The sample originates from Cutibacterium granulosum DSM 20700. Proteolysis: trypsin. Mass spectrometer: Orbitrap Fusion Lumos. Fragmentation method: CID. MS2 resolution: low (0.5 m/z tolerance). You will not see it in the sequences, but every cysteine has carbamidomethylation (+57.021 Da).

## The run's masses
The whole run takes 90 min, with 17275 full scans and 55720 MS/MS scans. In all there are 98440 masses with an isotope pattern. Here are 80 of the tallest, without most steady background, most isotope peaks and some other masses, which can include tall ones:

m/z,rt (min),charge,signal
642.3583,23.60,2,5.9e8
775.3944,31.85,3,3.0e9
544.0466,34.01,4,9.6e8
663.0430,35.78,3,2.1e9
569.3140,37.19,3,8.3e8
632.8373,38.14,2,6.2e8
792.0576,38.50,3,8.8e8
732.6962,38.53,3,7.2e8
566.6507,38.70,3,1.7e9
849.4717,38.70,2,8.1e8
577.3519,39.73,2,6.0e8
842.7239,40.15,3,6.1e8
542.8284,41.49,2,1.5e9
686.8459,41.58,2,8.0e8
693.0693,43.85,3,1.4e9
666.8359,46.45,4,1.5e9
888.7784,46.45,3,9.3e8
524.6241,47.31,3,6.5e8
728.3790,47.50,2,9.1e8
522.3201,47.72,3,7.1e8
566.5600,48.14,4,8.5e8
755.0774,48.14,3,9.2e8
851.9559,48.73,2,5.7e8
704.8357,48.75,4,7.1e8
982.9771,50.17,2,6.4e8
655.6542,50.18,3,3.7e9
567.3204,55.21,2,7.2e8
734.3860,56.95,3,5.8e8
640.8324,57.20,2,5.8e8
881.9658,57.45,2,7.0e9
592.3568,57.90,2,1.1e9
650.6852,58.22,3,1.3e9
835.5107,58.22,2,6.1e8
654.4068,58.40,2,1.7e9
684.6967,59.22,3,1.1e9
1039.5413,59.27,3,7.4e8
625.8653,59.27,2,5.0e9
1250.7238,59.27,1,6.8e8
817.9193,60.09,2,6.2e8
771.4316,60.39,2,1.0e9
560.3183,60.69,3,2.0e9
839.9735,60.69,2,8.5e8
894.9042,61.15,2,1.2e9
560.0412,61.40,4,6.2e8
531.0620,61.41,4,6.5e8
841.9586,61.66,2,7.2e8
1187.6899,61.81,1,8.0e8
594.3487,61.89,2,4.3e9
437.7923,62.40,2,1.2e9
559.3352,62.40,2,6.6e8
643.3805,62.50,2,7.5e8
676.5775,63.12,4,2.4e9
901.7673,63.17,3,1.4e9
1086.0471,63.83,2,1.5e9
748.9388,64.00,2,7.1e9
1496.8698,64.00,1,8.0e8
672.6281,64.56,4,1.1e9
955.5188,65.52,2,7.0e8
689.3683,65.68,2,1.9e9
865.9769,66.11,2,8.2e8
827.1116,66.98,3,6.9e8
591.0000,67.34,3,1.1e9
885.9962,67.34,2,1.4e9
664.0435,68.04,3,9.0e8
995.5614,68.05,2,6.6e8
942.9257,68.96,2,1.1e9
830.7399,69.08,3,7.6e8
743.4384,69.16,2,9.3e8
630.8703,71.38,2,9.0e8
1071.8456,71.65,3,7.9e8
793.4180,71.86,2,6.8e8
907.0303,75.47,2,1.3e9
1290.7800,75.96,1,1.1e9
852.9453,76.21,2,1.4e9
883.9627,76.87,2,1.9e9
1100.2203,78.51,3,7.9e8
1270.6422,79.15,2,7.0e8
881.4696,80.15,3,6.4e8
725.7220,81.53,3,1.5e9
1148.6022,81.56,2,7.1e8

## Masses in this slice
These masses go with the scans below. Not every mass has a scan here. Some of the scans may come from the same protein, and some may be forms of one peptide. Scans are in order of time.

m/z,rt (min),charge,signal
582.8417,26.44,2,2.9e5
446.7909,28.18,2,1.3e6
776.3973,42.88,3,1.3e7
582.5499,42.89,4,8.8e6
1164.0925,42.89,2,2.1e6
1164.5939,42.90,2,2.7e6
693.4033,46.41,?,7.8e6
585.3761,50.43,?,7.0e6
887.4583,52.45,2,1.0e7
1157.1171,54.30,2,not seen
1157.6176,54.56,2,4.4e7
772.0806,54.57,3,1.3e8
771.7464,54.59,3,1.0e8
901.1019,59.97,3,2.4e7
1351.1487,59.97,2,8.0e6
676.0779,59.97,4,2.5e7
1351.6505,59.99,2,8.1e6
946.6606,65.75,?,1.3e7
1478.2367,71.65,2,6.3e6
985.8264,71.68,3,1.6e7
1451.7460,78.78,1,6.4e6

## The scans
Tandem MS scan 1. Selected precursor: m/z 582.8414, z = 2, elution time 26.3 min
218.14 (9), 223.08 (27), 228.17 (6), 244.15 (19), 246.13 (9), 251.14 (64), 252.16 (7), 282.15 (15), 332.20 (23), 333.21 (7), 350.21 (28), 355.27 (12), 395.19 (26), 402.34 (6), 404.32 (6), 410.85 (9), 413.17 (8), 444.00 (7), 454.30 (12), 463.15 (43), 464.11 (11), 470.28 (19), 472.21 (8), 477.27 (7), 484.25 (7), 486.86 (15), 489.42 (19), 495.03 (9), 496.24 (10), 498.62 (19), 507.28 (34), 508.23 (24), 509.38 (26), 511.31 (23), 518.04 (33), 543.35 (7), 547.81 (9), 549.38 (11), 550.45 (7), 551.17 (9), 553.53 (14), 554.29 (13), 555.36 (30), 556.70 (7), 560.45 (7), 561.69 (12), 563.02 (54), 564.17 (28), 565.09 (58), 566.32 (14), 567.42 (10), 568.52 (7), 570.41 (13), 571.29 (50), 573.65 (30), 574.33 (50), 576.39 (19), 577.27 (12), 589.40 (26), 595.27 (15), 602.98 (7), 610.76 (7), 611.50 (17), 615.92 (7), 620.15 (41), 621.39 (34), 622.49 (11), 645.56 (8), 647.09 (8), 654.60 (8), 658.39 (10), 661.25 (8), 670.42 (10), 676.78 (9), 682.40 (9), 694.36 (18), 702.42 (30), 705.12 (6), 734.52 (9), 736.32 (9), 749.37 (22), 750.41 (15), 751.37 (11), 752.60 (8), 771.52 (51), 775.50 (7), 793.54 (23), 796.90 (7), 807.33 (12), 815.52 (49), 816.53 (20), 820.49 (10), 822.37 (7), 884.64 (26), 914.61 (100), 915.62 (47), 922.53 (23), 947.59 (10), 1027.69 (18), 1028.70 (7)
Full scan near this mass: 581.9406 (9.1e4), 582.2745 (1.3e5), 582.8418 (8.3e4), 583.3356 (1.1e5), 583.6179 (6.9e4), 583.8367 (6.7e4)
Hits:
1. HLVLLANGEAK: high, 99%
Fragment annotation: y2 = 218.14, a2 = 223.08, b2 = 251.14, b3-H2O = 332.20, b3 = 350.21, y4 = 404.32, precursor-H2O++ = 574.33, b5 = 576.39, y6 = 589.40, y7 = 702.42, y8 = 815.52, y8 13C = 816.53, y9 = 914.61, y9 13C = 915.62, b9 = 947.59, y10 = 1027.69, y10 13C = 1028.70

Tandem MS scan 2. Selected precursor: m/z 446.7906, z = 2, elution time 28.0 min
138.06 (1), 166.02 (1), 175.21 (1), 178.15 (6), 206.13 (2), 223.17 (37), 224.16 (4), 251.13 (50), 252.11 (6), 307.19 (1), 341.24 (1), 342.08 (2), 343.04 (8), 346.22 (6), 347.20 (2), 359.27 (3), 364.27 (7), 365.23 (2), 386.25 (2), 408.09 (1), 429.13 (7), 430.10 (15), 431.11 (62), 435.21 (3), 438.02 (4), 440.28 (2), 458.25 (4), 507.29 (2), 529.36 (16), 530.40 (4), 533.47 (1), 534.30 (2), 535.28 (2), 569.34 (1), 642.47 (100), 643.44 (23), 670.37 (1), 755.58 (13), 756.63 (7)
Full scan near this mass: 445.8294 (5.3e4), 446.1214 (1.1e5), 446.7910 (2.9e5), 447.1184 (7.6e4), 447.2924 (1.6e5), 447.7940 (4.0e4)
Hits:
1. HIIAVLAR: high, 99%
Fragment annotation: a2 = 223.17, b2 = 251.13, b3-H2O = 346.22, y3 = 359.27, b3 = 364.27, b3 13C = 365.23, b4 = 435.21, precursor-H2O++ = 438.02, y4 = 458.25, y5 = 529.36, y5 13C = 530.40, b5 = 534.30, y6 = 642.47, y6 13C = 643.44, y7 = 755.58, y7 13C = 756.63

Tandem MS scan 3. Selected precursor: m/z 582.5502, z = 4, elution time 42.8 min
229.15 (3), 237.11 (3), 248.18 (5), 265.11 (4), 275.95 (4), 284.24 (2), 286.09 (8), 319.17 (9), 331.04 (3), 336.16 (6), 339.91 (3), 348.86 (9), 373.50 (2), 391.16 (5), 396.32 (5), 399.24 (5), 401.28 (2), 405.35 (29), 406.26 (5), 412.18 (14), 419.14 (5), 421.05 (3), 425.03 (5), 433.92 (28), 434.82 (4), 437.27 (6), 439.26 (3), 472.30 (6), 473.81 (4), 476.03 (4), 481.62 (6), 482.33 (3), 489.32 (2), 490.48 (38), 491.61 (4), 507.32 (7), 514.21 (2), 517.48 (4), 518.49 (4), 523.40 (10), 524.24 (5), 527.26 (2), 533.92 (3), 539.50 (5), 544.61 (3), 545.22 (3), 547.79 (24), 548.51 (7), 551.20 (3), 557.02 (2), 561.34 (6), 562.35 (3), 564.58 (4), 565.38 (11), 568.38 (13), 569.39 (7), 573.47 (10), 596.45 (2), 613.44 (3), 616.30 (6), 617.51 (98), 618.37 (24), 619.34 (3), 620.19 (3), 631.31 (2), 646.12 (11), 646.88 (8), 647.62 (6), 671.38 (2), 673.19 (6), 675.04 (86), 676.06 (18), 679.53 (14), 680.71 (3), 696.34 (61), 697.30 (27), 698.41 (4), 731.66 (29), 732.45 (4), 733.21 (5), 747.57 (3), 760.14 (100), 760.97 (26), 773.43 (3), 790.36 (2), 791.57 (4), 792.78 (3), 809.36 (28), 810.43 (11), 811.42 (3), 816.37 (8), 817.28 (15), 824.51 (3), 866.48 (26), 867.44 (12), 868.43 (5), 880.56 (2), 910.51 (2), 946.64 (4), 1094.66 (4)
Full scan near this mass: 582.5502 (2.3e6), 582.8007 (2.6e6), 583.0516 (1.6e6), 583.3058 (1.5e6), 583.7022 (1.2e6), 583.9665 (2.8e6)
Hits:
1. HTVTEQLGLDPANVHVPEGSAR: high, 99%
Fragment annotation: b6++ = 348.86, b7++ = 405.35, y12+++ = 412.18, b8++ = 433.92, b4 = 439.26, b9++ = 490.48, b10++ = 547.79, b5 = 568.38, y6 = 616.30, y12++ = 617.51, y13++ = 675.04, b6 = 696.34, b6 13C = 697.30, y14++ = 731.66, y15++ = 760.14, b7 = 809.36, b7 13C = 810.43, y16++ = 816.37, b8 = 866.48, b8 13C = 867.44, b10 = 1094.66

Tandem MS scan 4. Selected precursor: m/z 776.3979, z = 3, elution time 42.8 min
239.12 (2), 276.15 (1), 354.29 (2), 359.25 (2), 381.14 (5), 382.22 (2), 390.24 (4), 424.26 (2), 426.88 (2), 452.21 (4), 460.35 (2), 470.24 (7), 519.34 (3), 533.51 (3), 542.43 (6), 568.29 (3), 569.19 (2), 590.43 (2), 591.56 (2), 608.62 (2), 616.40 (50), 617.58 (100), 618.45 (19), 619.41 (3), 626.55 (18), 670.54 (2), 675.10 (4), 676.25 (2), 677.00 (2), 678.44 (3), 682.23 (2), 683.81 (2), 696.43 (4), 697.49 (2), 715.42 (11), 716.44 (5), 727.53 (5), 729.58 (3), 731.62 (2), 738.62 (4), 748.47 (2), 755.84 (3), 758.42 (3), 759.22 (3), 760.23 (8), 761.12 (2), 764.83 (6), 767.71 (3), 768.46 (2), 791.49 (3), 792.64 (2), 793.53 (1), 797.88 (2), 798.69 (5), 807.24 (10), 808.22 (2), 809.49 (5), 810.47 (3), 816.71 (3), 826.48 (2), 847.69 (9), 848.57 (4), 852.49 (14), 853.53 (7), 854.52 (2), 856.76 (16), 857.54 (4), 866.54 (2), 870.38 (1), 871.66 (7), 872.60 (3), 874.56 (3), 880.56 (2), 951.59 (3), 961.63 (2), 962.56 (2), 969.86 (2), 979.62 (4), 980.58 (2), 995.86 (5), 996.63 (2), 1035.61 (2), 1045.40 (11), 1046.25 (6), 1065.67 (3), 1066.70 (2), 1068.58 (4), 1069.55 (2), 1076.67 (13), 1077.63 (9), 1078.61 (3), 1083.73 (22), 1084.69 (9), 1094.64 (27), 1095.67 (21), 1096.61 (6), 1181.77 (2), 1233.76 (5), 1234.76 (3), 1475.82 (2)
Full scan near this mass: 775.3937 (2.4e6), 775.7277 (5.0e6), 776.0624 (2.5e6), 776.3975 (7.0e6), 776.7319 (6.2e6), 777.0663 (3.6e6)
The same neutral mass as scan 3, at another charge and at about the same time. Shared peaks include scan 3's b6, b7, b10, y6, y12++, y13++, y15++ and y16++.
Hits:
1. HTVTEQLGLDPANVHVPEGSAR: high, 99%
Fragment annotation: b2 = 239.12, y4 = 390.24, y5 = 519.34, b5 = 568.29, y6 = 616.40, y12++ = 617.58, y13++ = 675.10, b6-H2O = 678.44, b6 = 696.43, b6 13C = 697.49, y7 = 715.42, y7 13C = 716.44, b14++ = 738.62, y15++ = 760.23, b7-H2O = 791.49, b7-H2O 13C = 792.64, b15++ = 807.24, b7 = 809.49, b7 13C = 810.47, y16++ = 816.71, b16-H2O++ = 847.69, y8 = 852.49, y8 13C = 853.53, b16++ = 856.76, y9 = 951.59, b9 = 979.62, b9 13C = 980.58, y19++ = 995.86, y20++ = 1045.40, y10 = 1065.67, y10 13C = 1066.70, b10-H2O = 1076.67, b10-H2O 13C = 1077.63, b10 = 1094.64, y12 = 1233.76, y12 13C = 1234.76, b14 = 1475.82

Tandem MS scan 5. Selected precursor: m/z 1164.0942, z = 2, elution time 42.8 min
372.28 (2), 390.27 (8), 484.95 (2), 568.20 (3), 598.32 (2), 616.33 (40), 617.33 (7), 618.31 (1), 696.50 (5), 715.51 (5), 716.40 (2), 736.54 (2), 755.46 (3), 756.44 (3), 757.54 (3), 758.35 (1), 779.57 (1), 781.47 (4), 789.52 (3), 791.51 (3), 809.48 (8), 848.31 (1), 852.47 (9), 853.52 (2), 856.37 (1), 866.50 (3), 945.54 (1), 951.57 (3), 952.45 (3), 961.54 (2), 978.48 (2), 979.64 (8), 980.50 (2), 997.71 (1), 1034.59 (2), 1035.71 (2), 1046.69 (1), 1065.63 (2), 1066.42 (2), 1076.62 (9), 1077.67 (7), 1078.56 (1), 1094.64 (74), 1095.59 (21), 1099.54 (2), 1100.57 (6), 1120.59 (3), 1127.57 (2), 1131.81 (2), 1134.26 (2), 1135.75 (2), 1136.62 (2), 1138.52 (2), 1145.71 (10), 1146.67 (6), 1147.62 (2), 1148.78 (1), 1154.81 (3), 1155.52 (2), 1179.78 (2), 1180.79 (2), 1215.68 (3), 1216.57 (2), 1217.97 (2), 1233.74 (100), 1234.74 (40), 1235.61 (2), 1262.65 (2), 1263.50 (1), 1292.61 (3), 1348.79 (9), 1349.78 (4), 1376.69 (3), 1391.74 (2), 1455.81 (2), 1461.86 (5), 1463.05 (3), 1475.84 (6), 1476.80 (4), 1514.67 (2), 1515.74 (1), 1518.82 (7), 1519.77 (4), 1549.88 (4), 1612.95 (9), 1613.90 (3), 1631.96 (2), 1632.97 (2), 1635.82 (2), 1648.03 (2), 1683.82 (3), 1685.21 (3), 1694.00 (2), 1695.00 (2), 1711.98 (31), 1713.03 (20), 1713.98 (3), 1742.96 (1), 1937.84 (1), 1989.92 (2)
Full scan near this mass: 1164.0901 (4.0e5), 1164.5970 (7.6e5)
The same neutral mass as scan 4, in a different charge state and at about the same time. Shared peaks include scan 4's b14, y4, y6, y7, y8, y9, y10 and y12.
Hits:
1. HTVTEQLGLDPANVHVPEGSAR: high, 99%
Fragment annotation: y4 = 390.27, y6-H2O = 598.32, y6 = 616.33, y6 13C = 617.33, b6 = 696.50, y7 = 715.51, y7 13C = 716.40, a7 = 781.47, b7-H2O = 791.51, b7 = 809.48, y8 = 852.47, y8 13C = 853.52, b8 = 866.50, y9 = 951.57, b9-H2O = 961.54, b9 = 979.64, b9 13C = 980.50, y10 = 1065.63, b10-H2O = 1076.62, b10 = 1094.64, b10 13C = 1095.59, y11 = 1136.62, y12-H2O = 1215.68, y12-H2O 13C = 1216.57, y12 = 1233.74, y12 13C = 1234.74, y13 = 1348.79, y13 13C = 1349.78, b13 = 1376.69, y14 = 1461.86, y14 13C = 1463.05, b14 = 1475.84, b14 13C = 1476.80, y15 = 1518.82, y15 13C = 1519.77, b15 = 1612.95, b16-H2O = 1694.00, b16-NH3 = 1695.00, b16 = 1711.98, b16 13C = 1713.03

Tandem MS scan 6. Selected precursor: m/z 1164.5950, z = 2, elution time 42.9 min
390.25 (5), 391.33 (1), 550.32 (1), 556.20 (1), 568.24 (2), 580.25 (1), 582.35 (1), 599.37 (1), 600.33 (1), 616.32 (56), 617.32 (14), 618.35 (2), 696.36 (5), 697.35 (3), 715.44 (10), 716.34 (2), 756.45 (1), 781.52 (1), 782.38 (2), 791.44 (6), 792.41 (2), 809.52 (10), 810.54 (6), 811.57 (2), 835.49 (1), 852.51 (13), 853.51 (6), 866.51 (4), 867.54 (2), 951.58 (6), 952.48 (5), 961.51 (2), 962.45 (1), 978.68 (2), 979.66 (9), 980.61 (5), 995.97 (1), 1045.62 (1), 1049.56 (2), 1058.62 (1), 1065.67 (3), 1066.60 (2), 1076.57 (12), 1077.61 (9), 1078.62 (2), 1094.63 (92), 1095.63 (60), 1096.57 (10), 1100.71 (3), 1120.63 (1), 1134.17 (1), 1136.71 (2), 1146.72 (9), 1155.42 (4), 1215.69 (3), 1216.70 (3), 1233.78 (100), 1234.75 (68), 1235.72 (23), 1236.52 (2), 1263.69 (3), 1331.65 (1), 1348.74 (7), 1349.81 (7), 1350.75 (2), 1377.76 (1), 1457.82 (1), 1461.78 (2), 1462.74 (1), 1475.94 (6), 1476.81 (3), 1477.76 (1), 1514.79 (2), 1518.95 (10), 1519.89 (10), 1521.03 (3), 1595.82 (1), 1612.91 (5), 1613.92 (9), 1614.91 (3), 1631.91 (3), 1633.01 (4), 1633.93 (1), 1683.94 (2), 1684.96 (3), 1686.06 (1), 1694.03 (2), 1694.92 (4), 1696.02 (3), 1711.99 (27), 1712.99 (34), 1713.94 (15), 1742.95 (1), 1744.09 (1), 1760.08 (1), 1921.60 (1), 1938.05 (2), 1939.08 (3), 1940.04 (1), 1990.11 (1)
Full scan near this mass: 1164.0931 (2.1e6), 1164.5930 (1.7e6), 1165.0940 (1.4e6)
Hits:
1. HTVTEQLGLDPANVHVPEGSAR selected as M+1: high, 99%
Fragment annotation: y4 = 390.25, y4 13C = 391.33, y6 = 616.32, y6 13C = 617.32, b6 = 696.36, b6 13C = 697.35, y7 = 715.44, y7 13C = 716.34, b7-H2O = 791.44, b7 = 809.52, b7 13C = 810.54, y8 = 852.51, y8 13C = 853.51, b8 = 866.51, b8 13C = 867.54, b9-H2O = 961.51, b9-H2O 13C = 962.45, b9 = 979.66, b9 13C = 980.61, y10 = 1065.67, b10-H2O = 1076.57, b10 = 1094.63, b10 13C = 1095.63, y12-H2O = 1215.69, y12-NH3 = 1216.70, y12 = 1233.78, y12 13C = 1234.75, b14 = 1475.94, b14 13C = 1476.81, y15 = 1518.95, y15 13C = 1519.89, b15 = 1612.91, y16-H2O = 1613.92, y16 = 1631.91, a16 = 1683.94, b16-NH3 = 1694.92, b16-NH3 13C = 1696.02, b16 = 1711.99, b16 13C = 1712.99, b18 = 1938.05

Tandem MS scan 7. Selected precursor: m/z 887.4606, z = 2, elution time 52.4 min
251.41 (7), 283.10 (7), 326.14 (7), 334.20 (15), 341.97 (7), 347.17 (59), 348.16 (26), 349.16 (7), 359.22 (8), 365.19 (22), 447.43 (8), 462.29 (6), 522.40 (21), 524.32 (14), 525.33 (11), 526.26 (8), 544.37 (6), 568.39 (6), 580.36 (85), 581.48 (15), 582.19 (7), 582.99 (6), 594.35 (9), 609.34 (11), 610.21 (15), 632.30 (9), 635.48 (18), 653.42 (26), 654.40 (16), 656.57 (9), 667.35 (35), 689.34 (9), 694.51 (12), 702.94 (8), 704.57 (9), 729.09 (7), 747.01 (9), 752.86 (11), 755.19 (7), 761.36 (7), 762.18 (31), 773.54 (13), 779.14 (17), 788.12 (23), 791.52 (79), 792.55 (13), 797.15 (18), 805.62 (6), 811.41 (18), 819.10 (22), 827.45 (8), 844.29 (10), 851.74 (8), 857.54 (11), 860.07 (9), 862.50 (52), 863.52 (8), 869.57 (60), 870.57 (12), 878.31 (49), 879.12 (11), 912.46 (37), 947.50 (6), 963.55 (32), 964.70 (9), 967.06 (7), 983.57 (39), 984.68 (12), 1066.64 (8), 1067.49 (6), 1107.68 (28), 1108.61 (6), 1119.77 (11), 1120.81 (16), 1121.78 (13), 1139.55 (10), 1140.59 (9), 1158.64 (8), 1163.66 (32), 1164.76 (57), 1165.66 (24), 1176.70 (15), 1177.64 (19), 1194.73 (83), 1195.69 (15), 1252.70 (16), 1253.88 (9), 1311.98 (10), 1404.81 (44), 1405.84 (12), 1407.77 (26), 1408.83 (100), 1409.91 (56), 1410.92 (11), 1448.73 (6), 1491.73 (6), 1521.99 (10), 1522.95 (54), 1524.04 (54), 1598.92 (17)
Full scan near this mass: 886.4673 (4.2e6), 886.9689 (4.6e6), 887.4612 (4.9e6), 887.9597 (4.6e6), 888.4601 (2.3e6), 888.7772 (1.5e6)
Hits:
1. STHPVLGVATGSSPLSTY: high, 99%
Fragment annotation: y2 = 283.10, b3 = 326.14, b5 = 522.40, y5 = 580.36, y5 13C = 581.48, b6 = 635.48, y6 = 667.35, b15++ = 702.94, b8-H2O = 773.54, b8 = 791.52, b8 13C = 792.55, b17++ = 797.15, y8 = 811.41, y17++ = 844.29, b9 = 862.50, b9 13C = 863.52, precursor-H2O++ = 878.31, y9 = 912.46, b10 = 963.55, b10 13C = 964.70, y10 = 983.57, y10 13C = 984.68, b12 = 1107.68, b12 13C = 1108.61, y12 = 1139.55, b13-H2O = 1176.70, b13 = 1194.73, b13 13C = 1195.69, y13 = 1252.70, y13 13C = 1253.88, b15 = 1404.81, b15 13C = 1405.84, y15 = 1448.73, b16 = 1491.73

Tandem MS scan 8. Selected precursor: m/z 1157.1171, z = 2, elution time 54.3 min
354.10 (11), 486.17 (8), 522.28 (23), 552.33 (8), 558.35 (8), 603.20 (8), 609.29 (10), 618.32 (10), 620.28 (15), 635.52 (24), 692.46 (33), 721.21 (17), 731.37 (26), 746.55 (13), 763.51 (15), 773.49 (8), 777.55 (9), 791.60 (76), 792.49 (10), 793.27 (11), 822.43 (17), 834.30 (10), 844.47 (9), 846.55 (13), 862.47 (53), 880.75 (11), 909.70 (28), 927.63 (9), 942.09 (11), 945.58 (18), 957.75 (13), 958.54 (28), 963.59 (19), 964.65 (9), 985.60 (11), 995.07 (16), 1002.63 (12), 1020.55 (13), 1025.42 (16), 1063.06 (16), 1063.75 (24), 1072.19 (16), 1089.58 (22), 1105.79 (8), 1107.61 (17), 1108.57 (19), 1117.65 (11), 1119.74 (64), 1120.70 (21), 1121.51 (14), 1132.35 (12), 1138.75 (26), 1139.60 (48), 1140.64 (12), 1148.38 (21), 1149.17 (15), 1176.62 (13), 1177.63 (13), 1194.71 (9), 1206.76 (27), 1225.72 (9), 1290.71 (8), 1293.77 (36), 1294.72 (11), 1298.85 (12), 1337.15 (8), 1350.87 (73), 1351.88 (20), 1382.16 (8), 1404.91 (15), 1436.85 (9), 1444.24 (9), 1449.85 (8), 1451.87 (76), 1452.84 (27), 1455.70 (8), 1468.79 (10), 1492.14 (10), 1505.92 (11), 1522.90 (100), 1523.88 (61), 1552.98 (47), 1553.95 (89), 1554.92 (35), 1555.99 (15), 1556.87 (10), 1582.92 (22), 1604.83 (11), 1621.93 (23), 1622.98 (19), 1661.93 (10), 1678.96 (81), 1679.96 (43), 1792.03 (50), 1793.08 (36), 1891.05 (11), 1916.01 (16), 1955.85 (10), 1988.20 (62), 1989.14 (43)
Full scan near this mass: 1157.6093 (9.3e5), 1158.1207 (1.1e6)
Compared with scan 7, this peptide measures about 539.31 Da heavier. Shared peaks include scan 7's b5, b6, b8, b9, b10, b12, b13 and b15. Shifted by that mass: scan 7's y2 to 822.43 (y7 here), y5 to 1119.74 (y10 here), y6 to 1206.76 (y11 here), y8 to 1350.87 (y13 here), y9 to 1451.87 (y14 here).
Hits:
1. STHPVLGVATGSSPLSTYQALAR: high, 99%
Fragment annotation: b5 = 522.28, y5 = 558.35, b6 = 635.52, b7 = 692.46, a8 = 763.51, b8-H2O = 773.49, b8 = 791.60, b8 13C = 792.49, y7 = 822.43, b9 = 862.47, y8 = 909.70, b10-H2O = 945.58, b10 = 963.59, b10 13C = 964.65, b11-H2O = 1002.63, b11 = 1020.55, b12-H2O = 1089.58, b12 = 1107.61, y10 = 1119.74, y10 13C = 1120.70, precursor-H2O++ = 1148.38, b13-H2O = 1176.62, b13 = 1194.71, y11 = 1206.76, y12 = 1293.77, y12 13C = 1294.72, y13 = 1350.87, y13 13C = 1351.88, b15 = 1404.91, y14 = 1451.87, y14 13C = 1452.84, y15 = 1522.90, y15 13C = 1523.88, y16 = 1621.93, y16 13C = 1622.98, y17-NH3 = 1661.93, y17 = 1678.96, y17 13C = 1679.96, y18 = 1792.03, y18 13C = 1793.08, y19 = 1891.05, y20 = 1988.20, y20 13C = 1989.14

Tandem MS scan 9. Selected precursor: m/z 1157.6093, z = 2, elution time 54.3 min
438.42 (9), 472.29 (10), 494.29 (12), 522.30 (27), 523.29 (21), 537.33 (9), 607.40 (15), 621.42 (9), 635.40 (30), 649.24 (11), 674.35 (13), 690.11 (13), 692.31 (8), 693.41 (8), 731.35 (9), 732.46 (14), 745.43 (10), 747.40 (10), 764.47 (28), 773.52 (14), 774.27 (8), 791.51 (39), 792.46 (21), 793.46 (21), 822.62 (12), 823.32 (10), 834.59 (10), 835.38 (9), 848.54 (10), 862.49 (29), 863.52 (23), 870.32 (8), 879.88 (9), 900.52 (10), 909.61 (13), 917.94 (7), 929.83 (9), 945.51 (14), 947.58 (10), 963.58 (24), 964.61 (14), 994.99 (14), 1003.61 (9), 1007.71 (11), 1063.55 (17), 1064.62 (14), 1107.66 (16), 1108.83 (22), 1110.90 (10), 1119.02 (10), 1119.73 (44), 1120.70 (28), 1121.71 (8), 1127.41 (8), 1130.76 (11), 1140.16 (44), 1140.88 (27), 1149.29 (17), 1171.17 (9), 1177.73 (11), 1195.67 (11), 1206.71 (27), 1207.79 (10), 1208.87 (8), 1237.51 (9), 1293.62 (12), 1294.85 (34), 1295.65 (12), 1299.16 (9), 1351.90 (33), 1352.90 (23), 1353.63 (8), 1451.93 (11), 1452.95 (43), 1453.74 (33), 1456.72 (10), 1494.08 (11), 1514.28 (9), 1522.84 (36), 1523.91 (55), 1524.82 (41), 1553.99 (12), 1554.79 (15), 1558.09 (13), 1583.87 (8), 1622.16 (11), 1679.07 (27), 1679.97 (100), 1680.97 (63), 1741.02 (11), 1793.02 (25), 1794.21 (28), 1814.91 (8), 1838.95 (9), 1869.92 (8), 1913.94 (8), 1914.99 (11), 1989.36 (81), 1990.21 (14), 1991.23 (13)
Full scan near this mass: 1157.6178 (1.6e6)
Hits: none found

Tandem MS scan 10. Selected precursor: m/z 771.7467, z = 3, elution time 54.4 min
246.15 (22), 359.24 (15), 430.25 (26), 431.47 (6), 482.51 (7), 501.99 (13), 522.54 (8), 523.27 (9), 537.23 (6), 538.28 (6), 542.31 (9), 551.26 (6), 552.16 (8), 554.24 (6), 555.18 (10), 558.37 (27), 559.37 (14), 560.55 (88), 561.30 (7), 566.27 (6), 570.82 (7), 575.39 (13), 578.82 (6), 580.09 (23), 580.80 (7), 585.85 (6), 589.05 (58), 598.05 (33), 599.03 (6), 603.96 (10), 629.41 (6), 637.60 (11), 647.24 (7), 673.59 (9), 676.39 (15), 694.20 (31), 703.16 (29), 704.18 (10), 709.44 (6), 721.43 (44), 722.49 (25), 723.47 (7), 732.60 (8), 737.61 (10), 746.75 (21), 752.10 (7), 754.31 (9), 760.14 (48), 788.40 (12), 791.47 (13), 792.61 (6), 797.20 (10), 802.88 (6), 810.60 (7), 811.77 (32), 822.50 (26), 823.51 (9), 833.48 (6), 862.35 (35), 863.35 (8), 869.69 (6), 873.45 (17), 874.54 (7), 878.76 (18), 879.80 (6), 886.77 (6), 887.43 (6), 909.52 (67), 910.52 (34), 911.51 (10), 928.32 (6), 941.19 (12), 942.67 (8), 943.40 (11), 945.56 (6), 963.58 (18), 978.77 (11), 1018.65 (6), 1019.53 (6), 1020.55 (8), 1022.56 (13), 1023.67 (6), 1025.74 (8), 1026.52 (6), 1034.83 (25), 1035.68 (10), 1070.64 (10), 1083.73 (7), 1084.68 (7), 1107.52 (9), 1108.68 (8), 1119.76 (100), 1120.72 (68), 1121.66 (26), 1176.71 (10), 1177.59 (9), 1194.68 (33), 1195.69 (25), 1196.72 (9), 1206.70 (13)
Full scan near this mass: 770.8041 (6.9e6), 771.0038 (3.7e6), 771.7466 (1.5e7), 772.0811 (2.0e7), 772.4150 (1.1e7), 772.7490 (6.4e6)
The same neutral mass as scan 8, in a different charge state and at about the same time. The peaks in common include that scan's b11, b12, b13, y5, y7, y8, y10 and y11.
Hits:
1. STHPVLGVATGSSPLSTYQALAR: high, 99%
Fragment annotation: y2 = 246.15, y3 = 359.24, y4 = 430.25, b11-H2O++ = 501.99, b12++ = 554.24, y5 = 558.37, y10++ = 560.55, b13-H2O++ = 589.05, b13++ = 598.05, y11++ = 603.96, b14-H2O++ = 637.60, b15-H2O++ = 694.20, b15++ = 703.16, y6 = 721.43, y6 13C = 722.49, b16-H2O++ = 737.61, b16++ = 746.75, b8 = 791.47, b8 13C = 792.61, b17++ = 797.20, y16++ = 811.77, y7 = 822.50, y7 13C = 823.51, b18++ = 878.76, y8 = 909.52, y8 13C = 910.52, b19++ = 942.67, b10-H2O = 945.56, b10 = 963.58, b11 = 1020.55, y9 = 1022.56, y9 13C = 1023.67, b21-H2O++ = 1025.74, b21++ = 1034.83, b12 = 1107.52, y10 = 1119.76, y10 13C = 1120.72, b13 = 1194.68, b13 13C = 1195.69, y11 = 1206.70

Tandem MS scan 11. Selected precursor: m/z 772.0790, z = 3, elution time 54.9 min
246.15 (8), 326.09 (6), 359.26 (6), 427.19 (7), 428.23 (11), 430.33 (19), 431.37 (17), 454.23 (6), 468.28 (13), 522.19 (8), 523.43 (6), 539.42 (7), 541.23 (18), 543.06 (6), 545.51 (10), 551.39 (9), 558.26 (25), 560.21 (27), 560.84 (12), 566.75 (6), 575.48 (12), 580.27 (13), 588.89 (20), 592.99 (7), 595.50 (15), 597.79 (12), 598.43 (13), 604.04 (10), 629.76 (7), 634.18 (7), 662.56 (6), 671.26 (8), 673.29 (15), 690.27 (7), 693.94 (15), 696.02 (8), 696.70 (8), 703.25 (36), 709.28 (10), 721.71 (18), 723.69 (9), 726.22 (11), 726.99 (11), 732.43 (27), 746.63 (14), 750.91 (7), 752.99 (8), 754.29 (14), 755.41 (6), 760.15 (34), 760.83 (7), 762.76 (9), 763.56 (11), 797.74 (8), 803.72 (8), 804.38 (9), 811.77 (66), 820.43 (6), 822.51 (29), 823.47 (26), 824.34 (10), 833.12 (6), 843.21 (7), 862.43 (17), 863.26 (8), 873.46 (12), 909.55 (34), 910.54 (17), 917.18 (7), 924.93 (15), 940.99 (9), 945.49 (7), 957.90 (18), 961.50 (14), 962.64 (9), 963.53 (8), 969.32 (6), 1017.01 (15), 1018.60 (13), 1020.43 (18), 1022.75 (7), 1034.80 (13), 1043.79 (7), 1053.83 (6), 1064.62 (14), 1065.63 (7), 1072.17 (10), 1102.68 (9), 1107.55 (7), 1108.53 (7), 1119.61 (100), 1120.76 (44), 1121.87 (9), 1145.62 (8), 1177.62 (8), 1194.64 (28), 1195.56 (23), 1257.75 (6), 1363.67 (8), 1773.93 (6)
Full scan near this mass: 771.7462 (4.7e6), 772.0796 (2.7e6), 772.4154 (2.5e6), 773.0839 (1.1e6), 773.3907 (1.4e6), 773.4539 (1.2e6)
Hits:
1. STHPVLGVATGSSPLSTYQALAR selected as M+1: high, 99%
Fragment annotation: y2 = 246.15, b3 = 326.09, y3 = 359.26, y4 = 430.33, b5 = 522.19, b12-H2O++ = 545.51, y5 = 558.26, b13-H2O++ = 588.89, b13++ = 597.79, y11++ = 604.04, b15-H2O++ = 693.94, b15++ = 703.25, y21+++ = 709.28, b16++ = 746.63, y15-H2O++ = 752.99, y7-H2O = 804.38, y16++ = 811.77, y7 = 822.51, b9 = 862.43, b9 13C = 863.26, y8 = 909.55, y8 13C = 910.54, b10-H2O = 945.49, b11 = 1020.43, b21++ = 1034.80, y10-NH3 = 1102.68, b12 = 1107.55, y10 = 1119.61, y10 13C = 1120.76, b13 = 1194.64, b13 13C = 1195.56, y18-H2O = 1773.93

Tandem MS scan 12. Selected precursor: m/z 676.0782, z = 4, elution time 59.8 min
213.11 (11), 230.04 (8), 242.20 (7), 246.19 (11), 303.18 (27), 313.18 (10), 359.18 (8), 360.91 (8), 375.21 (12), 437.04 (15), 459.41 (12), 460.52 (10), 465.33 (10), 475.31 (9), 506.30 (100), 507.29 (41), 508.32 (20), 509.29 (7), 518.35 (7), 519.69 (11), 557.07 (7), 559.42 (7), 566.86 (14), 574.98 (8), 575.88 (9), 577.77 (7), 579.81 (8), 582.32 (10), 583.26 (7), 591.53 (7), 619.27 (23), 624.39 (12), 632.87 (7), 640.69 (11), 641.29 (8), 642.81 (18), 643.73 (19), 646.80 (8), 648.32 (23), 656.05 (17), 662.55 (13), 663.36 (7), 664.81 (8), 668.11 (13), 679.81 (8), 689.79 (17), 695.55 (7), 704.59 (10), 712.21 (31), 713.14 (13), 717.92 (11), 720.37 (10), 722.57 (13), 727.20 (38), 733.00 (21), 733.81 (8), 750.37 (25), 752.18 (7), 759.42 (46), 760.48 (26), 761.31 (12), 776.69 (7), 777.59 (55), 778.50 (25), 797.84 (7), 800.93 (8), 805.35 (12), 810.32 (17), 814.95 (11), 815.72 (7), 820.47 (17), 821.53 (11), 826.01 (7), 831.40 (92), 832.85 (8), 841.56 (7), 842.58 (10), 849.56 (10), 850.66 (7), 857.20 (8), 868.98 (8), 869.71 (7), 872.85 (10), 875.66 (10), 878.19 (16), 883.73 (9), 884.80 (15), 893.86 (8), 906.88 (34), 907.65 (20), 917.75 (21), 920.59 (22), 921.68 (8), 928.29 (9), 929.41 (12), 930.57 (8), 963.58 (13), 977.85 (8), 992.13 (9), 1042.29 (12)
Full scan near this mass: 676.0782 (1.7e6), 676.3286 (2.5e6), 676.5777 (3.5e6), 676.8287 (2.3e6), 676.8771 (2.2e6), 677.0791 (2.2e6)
Hits:
1. FFHADEAVPTHCLTQGLGTIMEAR: high, 99%
Fragment annotation: y2 = 246.19, y6++ = 360.91, y3 = 375.21, b8++ = 459.41, y4 = 506.30, y4 13C = 507.29, y5 = 619.27, y6 = 720.37, y7 = 777.59, y7 13C = 778.50, b15++ = 878.19, b16++ = 906.88, b19++ = 1042.29

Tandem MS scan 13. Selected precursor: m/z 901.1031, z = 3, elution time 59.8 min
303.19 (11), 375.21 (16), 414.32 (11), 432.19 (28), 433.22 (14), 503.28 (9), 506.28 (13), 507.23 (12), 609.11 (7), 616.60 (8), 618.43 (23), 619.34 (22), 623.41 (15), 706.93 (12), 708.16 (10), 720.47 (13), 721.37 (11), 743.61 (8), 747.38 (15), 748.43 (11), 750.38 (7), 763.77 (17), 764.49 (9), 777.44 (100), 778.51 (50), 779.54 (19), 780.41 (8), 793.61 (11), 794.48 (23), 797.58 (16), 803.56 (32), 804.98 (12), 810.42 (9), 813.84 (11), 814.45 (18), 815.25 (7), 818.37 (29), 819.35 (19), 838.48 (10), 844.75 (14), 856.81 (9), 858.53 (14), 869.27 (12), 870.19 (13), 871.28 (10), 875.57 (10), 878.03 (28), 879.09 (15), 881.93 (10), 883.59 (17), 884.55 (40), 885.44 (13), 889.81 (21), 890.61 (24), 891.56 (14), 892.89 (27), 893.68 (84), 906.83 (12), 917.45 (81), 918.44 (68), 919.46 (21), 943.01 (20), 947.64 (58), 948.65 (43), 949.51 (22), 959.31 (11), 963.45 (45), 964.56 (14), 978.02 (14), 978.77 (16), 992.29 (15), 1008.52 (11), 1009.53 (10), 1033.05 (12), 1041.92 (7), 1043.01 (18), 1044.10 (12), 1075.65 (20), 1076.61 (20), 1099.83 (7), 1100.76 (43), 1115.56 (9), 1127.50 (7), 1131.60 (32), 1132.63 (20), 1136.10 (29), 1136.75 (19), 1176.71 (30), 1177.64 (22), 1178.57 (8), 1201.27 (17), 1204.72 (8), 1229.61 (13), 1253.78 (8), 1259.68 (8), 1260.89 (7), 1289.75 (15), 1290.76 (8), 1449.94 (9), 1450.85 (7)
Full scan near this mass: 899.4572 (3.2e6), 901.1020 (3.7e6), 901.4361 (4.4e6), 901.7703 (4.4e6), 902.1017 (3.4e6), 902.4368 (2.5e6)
Same neutral mass as scan 12, in a different charge state and at about the same time. The peaks in common include that scan's b15++, b16++, b19++, y3, y4, y6 and y7.
Hits:
1. FFHADEAVPTHCLTQGLGTIMEAR: high, 99%
Fragment annotation: y3 = 375.21, b3-H2O = 414.32, b3 = 432.19, b4 = 503.28, y4 = 506.28, b5 = 618.43, b12++ = 706.93, y6 = 720.47, b6 = 747.38, b13++ = 763.77, y7 = 777.44, y7 13C = 778.51, b7 = 818.37, b7 13C = 819.35, y15++ = 844.75, b15++ = 878.03, y8 = 890.61, y8 13C = 891.56, y16++ = 892.89, b16++ = 906.83, b8 = 917.45, y9 = 947.64, y9 13C = 948.65, b17++ = 963.45, y18++ = 978.02, b19++ = 1041.92, y10 = 1075.65, y20++ = 1099.83, b10 = 1115.56, y11 = 1176.71, y11 13C = 1177.64, y12 = 1289.75, y12 13C = 1290.76, y13 = 1449.94, y13 13C = 1450.85

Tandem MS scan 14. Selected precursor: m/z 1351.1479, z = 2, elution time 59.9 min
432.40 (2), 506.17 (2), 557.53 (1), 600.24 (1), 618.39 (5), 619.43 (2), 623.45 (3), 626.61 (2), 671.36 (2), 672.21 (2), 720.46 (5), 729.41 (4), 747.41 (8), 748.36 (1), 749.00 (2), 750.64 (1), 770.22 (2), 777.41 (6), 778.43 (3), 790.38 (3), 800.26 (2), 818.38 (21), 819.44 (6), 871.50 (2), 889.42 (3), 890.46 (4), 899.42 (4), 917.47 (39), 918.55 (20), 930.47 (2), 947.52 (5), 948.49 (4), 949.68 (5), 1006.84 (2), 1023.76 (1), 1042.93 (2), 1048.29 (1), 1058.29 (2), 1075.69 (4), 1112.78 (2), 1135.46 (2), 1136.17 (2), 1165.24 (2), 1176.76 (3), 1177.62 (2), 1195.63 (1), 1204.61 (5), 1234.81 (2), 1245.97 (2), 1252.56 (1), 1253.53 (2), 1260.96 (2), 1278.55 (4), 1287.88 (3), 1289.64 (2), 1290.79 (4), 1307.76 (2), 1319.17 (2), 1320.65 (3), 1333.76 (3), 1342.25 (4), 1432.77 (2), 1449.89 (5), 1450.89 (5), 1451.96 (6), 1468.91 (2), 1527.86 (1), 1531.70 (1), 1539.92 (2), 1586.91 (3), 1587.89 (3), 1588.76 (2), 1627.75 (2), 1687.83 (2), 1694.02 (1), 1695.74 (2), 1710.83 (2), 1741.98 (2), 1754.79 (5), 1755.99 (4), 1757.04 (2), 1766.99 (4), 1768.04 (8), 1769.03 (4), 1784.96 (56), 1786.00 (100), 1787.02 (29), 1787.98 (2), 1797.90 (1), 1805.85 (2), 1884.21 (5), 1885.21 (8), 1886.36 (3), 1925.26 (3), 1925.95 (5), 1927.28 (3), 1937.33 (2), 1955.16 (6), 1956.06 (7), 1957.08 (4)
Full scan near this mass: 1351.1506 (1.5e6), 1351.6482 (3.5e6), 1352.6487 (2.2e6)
The same neutral mass as scan 12, at another charge and at about the same time. The peaks in common include scan 12's y4, y6 and y7.
Hits:
1. FFHADEAVPTHCLTQGLGTIMEAR: high, 99%
Fragment annotation: b3 = 432.40, y4 = 506.17, b5 = 618.39, y6 = 720.46, b6-H2O = 729.41, b6 = 747.41, b6 13C = 748.36, y7 = 777.41, y7 13C = 778.43, a7 = 790.38, b7 = 818.38, b7 13C = 819.44, a8 = 889.42, y8 = 890.46, b8-H2O = 899.42, b8 = 917.47, b8 13C = 918.55, y9-NH3 = 930.47, y9 = 947.52, y9 13C = 948.49, y10 = 1075.69, y11 = 1176.76, y11 13C = 1177.62, precursor-H2O++ = 1342.25, y13-NH3 = 1432.77, y13 = 1449.89, y13 13C = 1450.89, y14 = 1586.91, y14 13C = 1587.89, b15 = 1754.79, y16-H2O = 1766.99, y16-NH3 = 1768.04, y16-NH3 13C = 1769.03, y16 = 1784.96, y17 = 1884.21, y18 = 1955.16, y18 13C = 1956.06

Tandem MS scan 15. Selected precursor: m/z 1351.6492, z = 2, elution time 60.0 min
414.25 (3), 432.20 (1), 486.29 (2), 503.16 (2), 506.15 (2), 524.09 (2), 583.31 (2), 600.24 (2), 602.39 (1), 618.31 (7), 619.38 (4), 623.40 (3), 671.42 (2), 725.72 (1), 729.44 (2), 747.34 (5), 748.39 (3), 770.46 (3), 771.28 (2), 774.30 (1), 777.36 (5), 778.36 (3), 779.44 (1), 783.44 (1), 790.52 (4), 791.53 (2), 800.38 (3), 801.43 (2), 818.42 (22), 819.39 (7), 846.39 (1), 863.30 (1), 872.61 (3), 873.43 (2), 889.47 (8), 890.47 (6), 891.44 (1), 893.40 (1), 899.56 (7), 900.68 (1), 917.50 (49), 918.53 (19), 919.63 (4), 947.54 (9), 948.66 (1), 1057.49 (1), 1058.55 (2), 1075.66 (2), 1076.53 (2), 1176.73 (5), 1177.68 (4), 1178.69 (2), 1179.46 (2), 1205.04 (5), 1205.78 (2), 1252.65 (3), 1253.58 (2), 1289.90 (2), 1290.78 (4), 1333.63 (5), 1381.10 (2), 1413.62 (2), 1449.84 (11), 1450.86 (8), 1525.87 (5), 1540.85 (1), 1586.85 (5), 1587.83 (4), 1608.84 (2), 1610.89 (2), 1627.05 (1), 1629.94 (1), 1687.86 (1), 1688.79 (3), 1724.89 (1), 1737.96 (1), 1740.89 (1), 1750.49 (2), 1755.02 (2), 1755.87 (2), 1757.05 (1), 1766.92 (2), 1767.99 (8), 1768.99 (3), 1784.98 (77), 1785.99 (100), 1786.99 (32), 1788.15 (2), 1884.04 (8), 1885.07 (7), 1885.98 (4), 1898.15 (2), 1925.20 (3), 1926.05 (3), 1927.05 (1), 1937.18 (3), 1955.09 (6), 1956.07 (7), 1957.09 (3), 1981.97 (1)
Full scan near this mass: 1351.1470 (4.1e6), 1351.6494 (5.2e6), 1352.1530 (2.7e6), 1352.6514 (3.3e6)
Hits:
1. FFHADEAVPTHCLTQGLGTIMEAR selected as M+1: high, 98%
Fragment annotation: b3-H2O = 414.25, b5-H2O = 600.24, b5 = 618.31, y5 = 619.38, b6-H2O = 729.44, b6 = 747.34, y7 = 777.36, y7 13C = 778.36, a7 = 790.52, b7-H2O = 800.38, b7 = 818.42, b7 13C = 819.39, y8-H2O = 872.61, a8 = 889.47, b8-H2O = 899.56, b8-H2O 13C = 900.68, b8 = 917.50, b8 13C = 918.53, y9 = 947.54, y9 13C = 948.66, y10-NH3 = 1058.55, y10 = 1075.66, y10 13C = 1076.53, y11 = 1176.73, y11 13C = 1177.68, b11 = 1252.65, b11 13C = 1253.58, y13 = 1449.84, y13 13C = 1450.86, b13 = 1525.87, y14 = 1586.85, y14 13C = 1587.83, b14-H2O = 1608.84, b15 = 1755.02, b15 13C = 1755.87, y16-H2O = 1766.92, y16-NH3 = 1767.99, y16-NH3 13C = 1768.99, y16 = 1784.98, y16 13C = 1785.99, y17 = 1884.04, y17 13C = 1885.07, y18-H2O = 1937.18, y18 = 1955.09, y18 13C = 1956.07, b18 = 1981.97

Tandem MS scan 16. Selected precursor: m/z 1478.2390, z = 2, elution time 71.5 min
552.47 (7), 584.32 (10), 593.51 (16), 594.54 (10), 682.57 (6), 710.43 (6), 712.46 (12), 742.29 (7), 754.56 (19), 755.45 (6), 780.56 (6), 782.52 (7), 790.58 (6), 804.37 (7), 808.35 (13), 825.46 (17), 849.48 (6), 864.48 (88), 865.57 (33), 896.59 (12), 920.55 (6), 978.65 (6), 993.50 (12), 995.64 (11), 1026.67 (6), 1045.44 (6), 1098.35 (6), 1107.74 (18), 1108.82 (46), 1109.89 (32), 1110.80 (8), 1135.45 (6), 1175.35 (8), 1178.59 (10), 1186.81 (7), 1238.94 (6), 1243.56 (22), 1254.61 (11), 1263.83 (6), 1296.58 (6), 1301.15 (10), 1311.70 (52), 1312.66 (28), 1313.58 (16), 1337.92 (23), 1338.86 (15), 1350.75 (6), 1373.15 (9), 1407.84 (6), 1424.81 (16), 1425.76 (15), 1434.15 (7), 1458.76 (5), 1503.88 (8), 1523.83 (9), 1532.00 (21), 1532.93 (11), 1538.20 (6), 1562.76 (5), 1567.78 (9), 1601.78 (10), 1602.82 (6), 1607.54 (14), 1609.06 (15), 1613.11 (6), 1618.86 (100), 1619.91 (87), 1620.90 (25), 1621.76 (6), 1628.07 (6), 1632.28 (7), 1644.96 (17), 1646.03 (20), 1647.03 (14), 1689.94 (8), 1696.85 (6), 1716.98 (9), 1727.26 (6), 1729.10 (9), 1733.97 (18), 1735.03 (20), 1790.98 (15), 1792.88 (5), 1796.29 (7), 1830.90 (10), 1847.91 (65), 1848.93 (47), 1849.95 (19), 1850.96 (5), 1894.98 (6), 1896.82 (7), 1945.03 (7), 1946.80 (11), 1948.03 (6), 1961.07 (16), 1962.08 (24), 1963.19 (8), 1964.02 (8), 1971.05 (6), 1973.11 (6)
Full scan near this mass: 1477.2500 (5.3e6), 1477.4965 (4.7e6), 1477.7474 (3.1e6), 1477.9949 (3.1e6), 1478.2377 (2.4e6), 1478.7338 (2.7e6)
Hits:
1. AAGGVDIQILGIGGN[Deamidated]GHIGFNEPSSPFSSR: fairly high, 95%
Fragment annotation: b7 = 584.32, y5 = 593.51, b8 = 712.46, b9-NH3 = 808.35, b9 = 825.46, y8 = 864.48, y8 13C = 865.57, b10-H2O = 920.55, b11-NH3 = 978.65, y9 = 993.50, b11 = 995.64, y10 = 1107.74, b12 = 1108.82, b12 13C = 1109.89, y23++ = 1186.81, y24++ = 1243.56, y11 = 1254.61, y12 = 1311.70, y12 13C = 1312.66, b15 = 1337.92, b15 13C = 1338.86, y13 = 1424.81, y13 13C = 1425.76, a17 = 1503.88, b17 = 1532.00, b17 13C = 1532.93, y15-NH3 = 1601.78, y15-NH3 13C = 1602.82, y15 = 1618.86, y15 13C = 1619.91, b18-NH3 = 1628.07, b18 = 1644.96, b18 13C = 1646.03, y16 = 1733.97, y16 13C = 1735.03, y17 = 1790.98, y18-NH3 or b20-H2O = 1830.90, y18 = 1847.91, y18 13C = 1848.93, b21-H2O = 1945.03, y19 = 1961.07, y19 13C = 1962.08

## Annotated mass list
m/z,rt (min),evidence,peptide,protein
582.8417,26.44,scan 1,HLVLLANGEAK,nagB
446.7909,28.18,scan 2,HIIAVLAR,nagB
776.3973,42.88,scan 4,HTVTEQLGLDPANVHVPEGSAR,nagB
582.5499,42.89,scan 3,HTVTEQLGLDPANVHVPEGSAR,nagB
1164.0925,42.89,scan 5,HTVTEQLGLDPANVHVPEGSAR,nagB
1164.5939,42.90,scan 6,HTVTEQLGLDPANVHVPEGSAR selected as M+1,nagB
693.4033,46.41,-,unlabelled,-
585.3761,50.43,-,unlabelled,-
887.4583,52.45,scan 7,STHPVLGVATGSSPLSTY,nagB
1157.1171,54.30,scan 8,STHPVLGVATGSSPLSTYQALAR,nagB
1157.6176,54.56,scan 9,unlabelled,-
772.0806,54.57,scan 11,STHPVLGVATGSSPLSTYQALAR selected as M+1,nagB
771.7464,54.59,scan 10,STHPVLGVATGSSPLSTYQALAR,nagB
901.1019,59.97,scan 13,FFHADEAVPTHCLTQGLGTIMEAR,nagB
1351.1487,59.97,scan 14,FFHADEAVPTHCLTQGLGTIMEAR,nagB
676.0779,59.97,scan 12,FFHADEAVPTHCLTQGLGTIMEAR,nagB
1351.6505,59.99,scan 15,FFHADEAVPTHCLTQGLGTIMEAR selected as M+1,nagB
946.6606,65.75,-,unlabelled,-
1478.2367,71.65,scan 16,AAGGVDIQILGIGGN[Deamidated]GHIGFNEPSSPFSSR,nagB
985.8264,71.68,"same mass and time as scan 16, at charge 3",AAGGVDIQILGIGGN[Deamidated]GHIGFNEPSSPFSSR,nagB
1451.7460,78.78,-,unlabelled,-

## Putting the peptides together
- Scans 1, 2, 3, 4, 5, 6, 7, 8, 10, 11, 12, 13, 14, 15 and 16: 7 peptides of Glucosamine-6-phosphate deaminase (nagB, U1EUA6). These scans cover residues 19-49, 86-107, 122-151 and 168-202 of its 265 residues.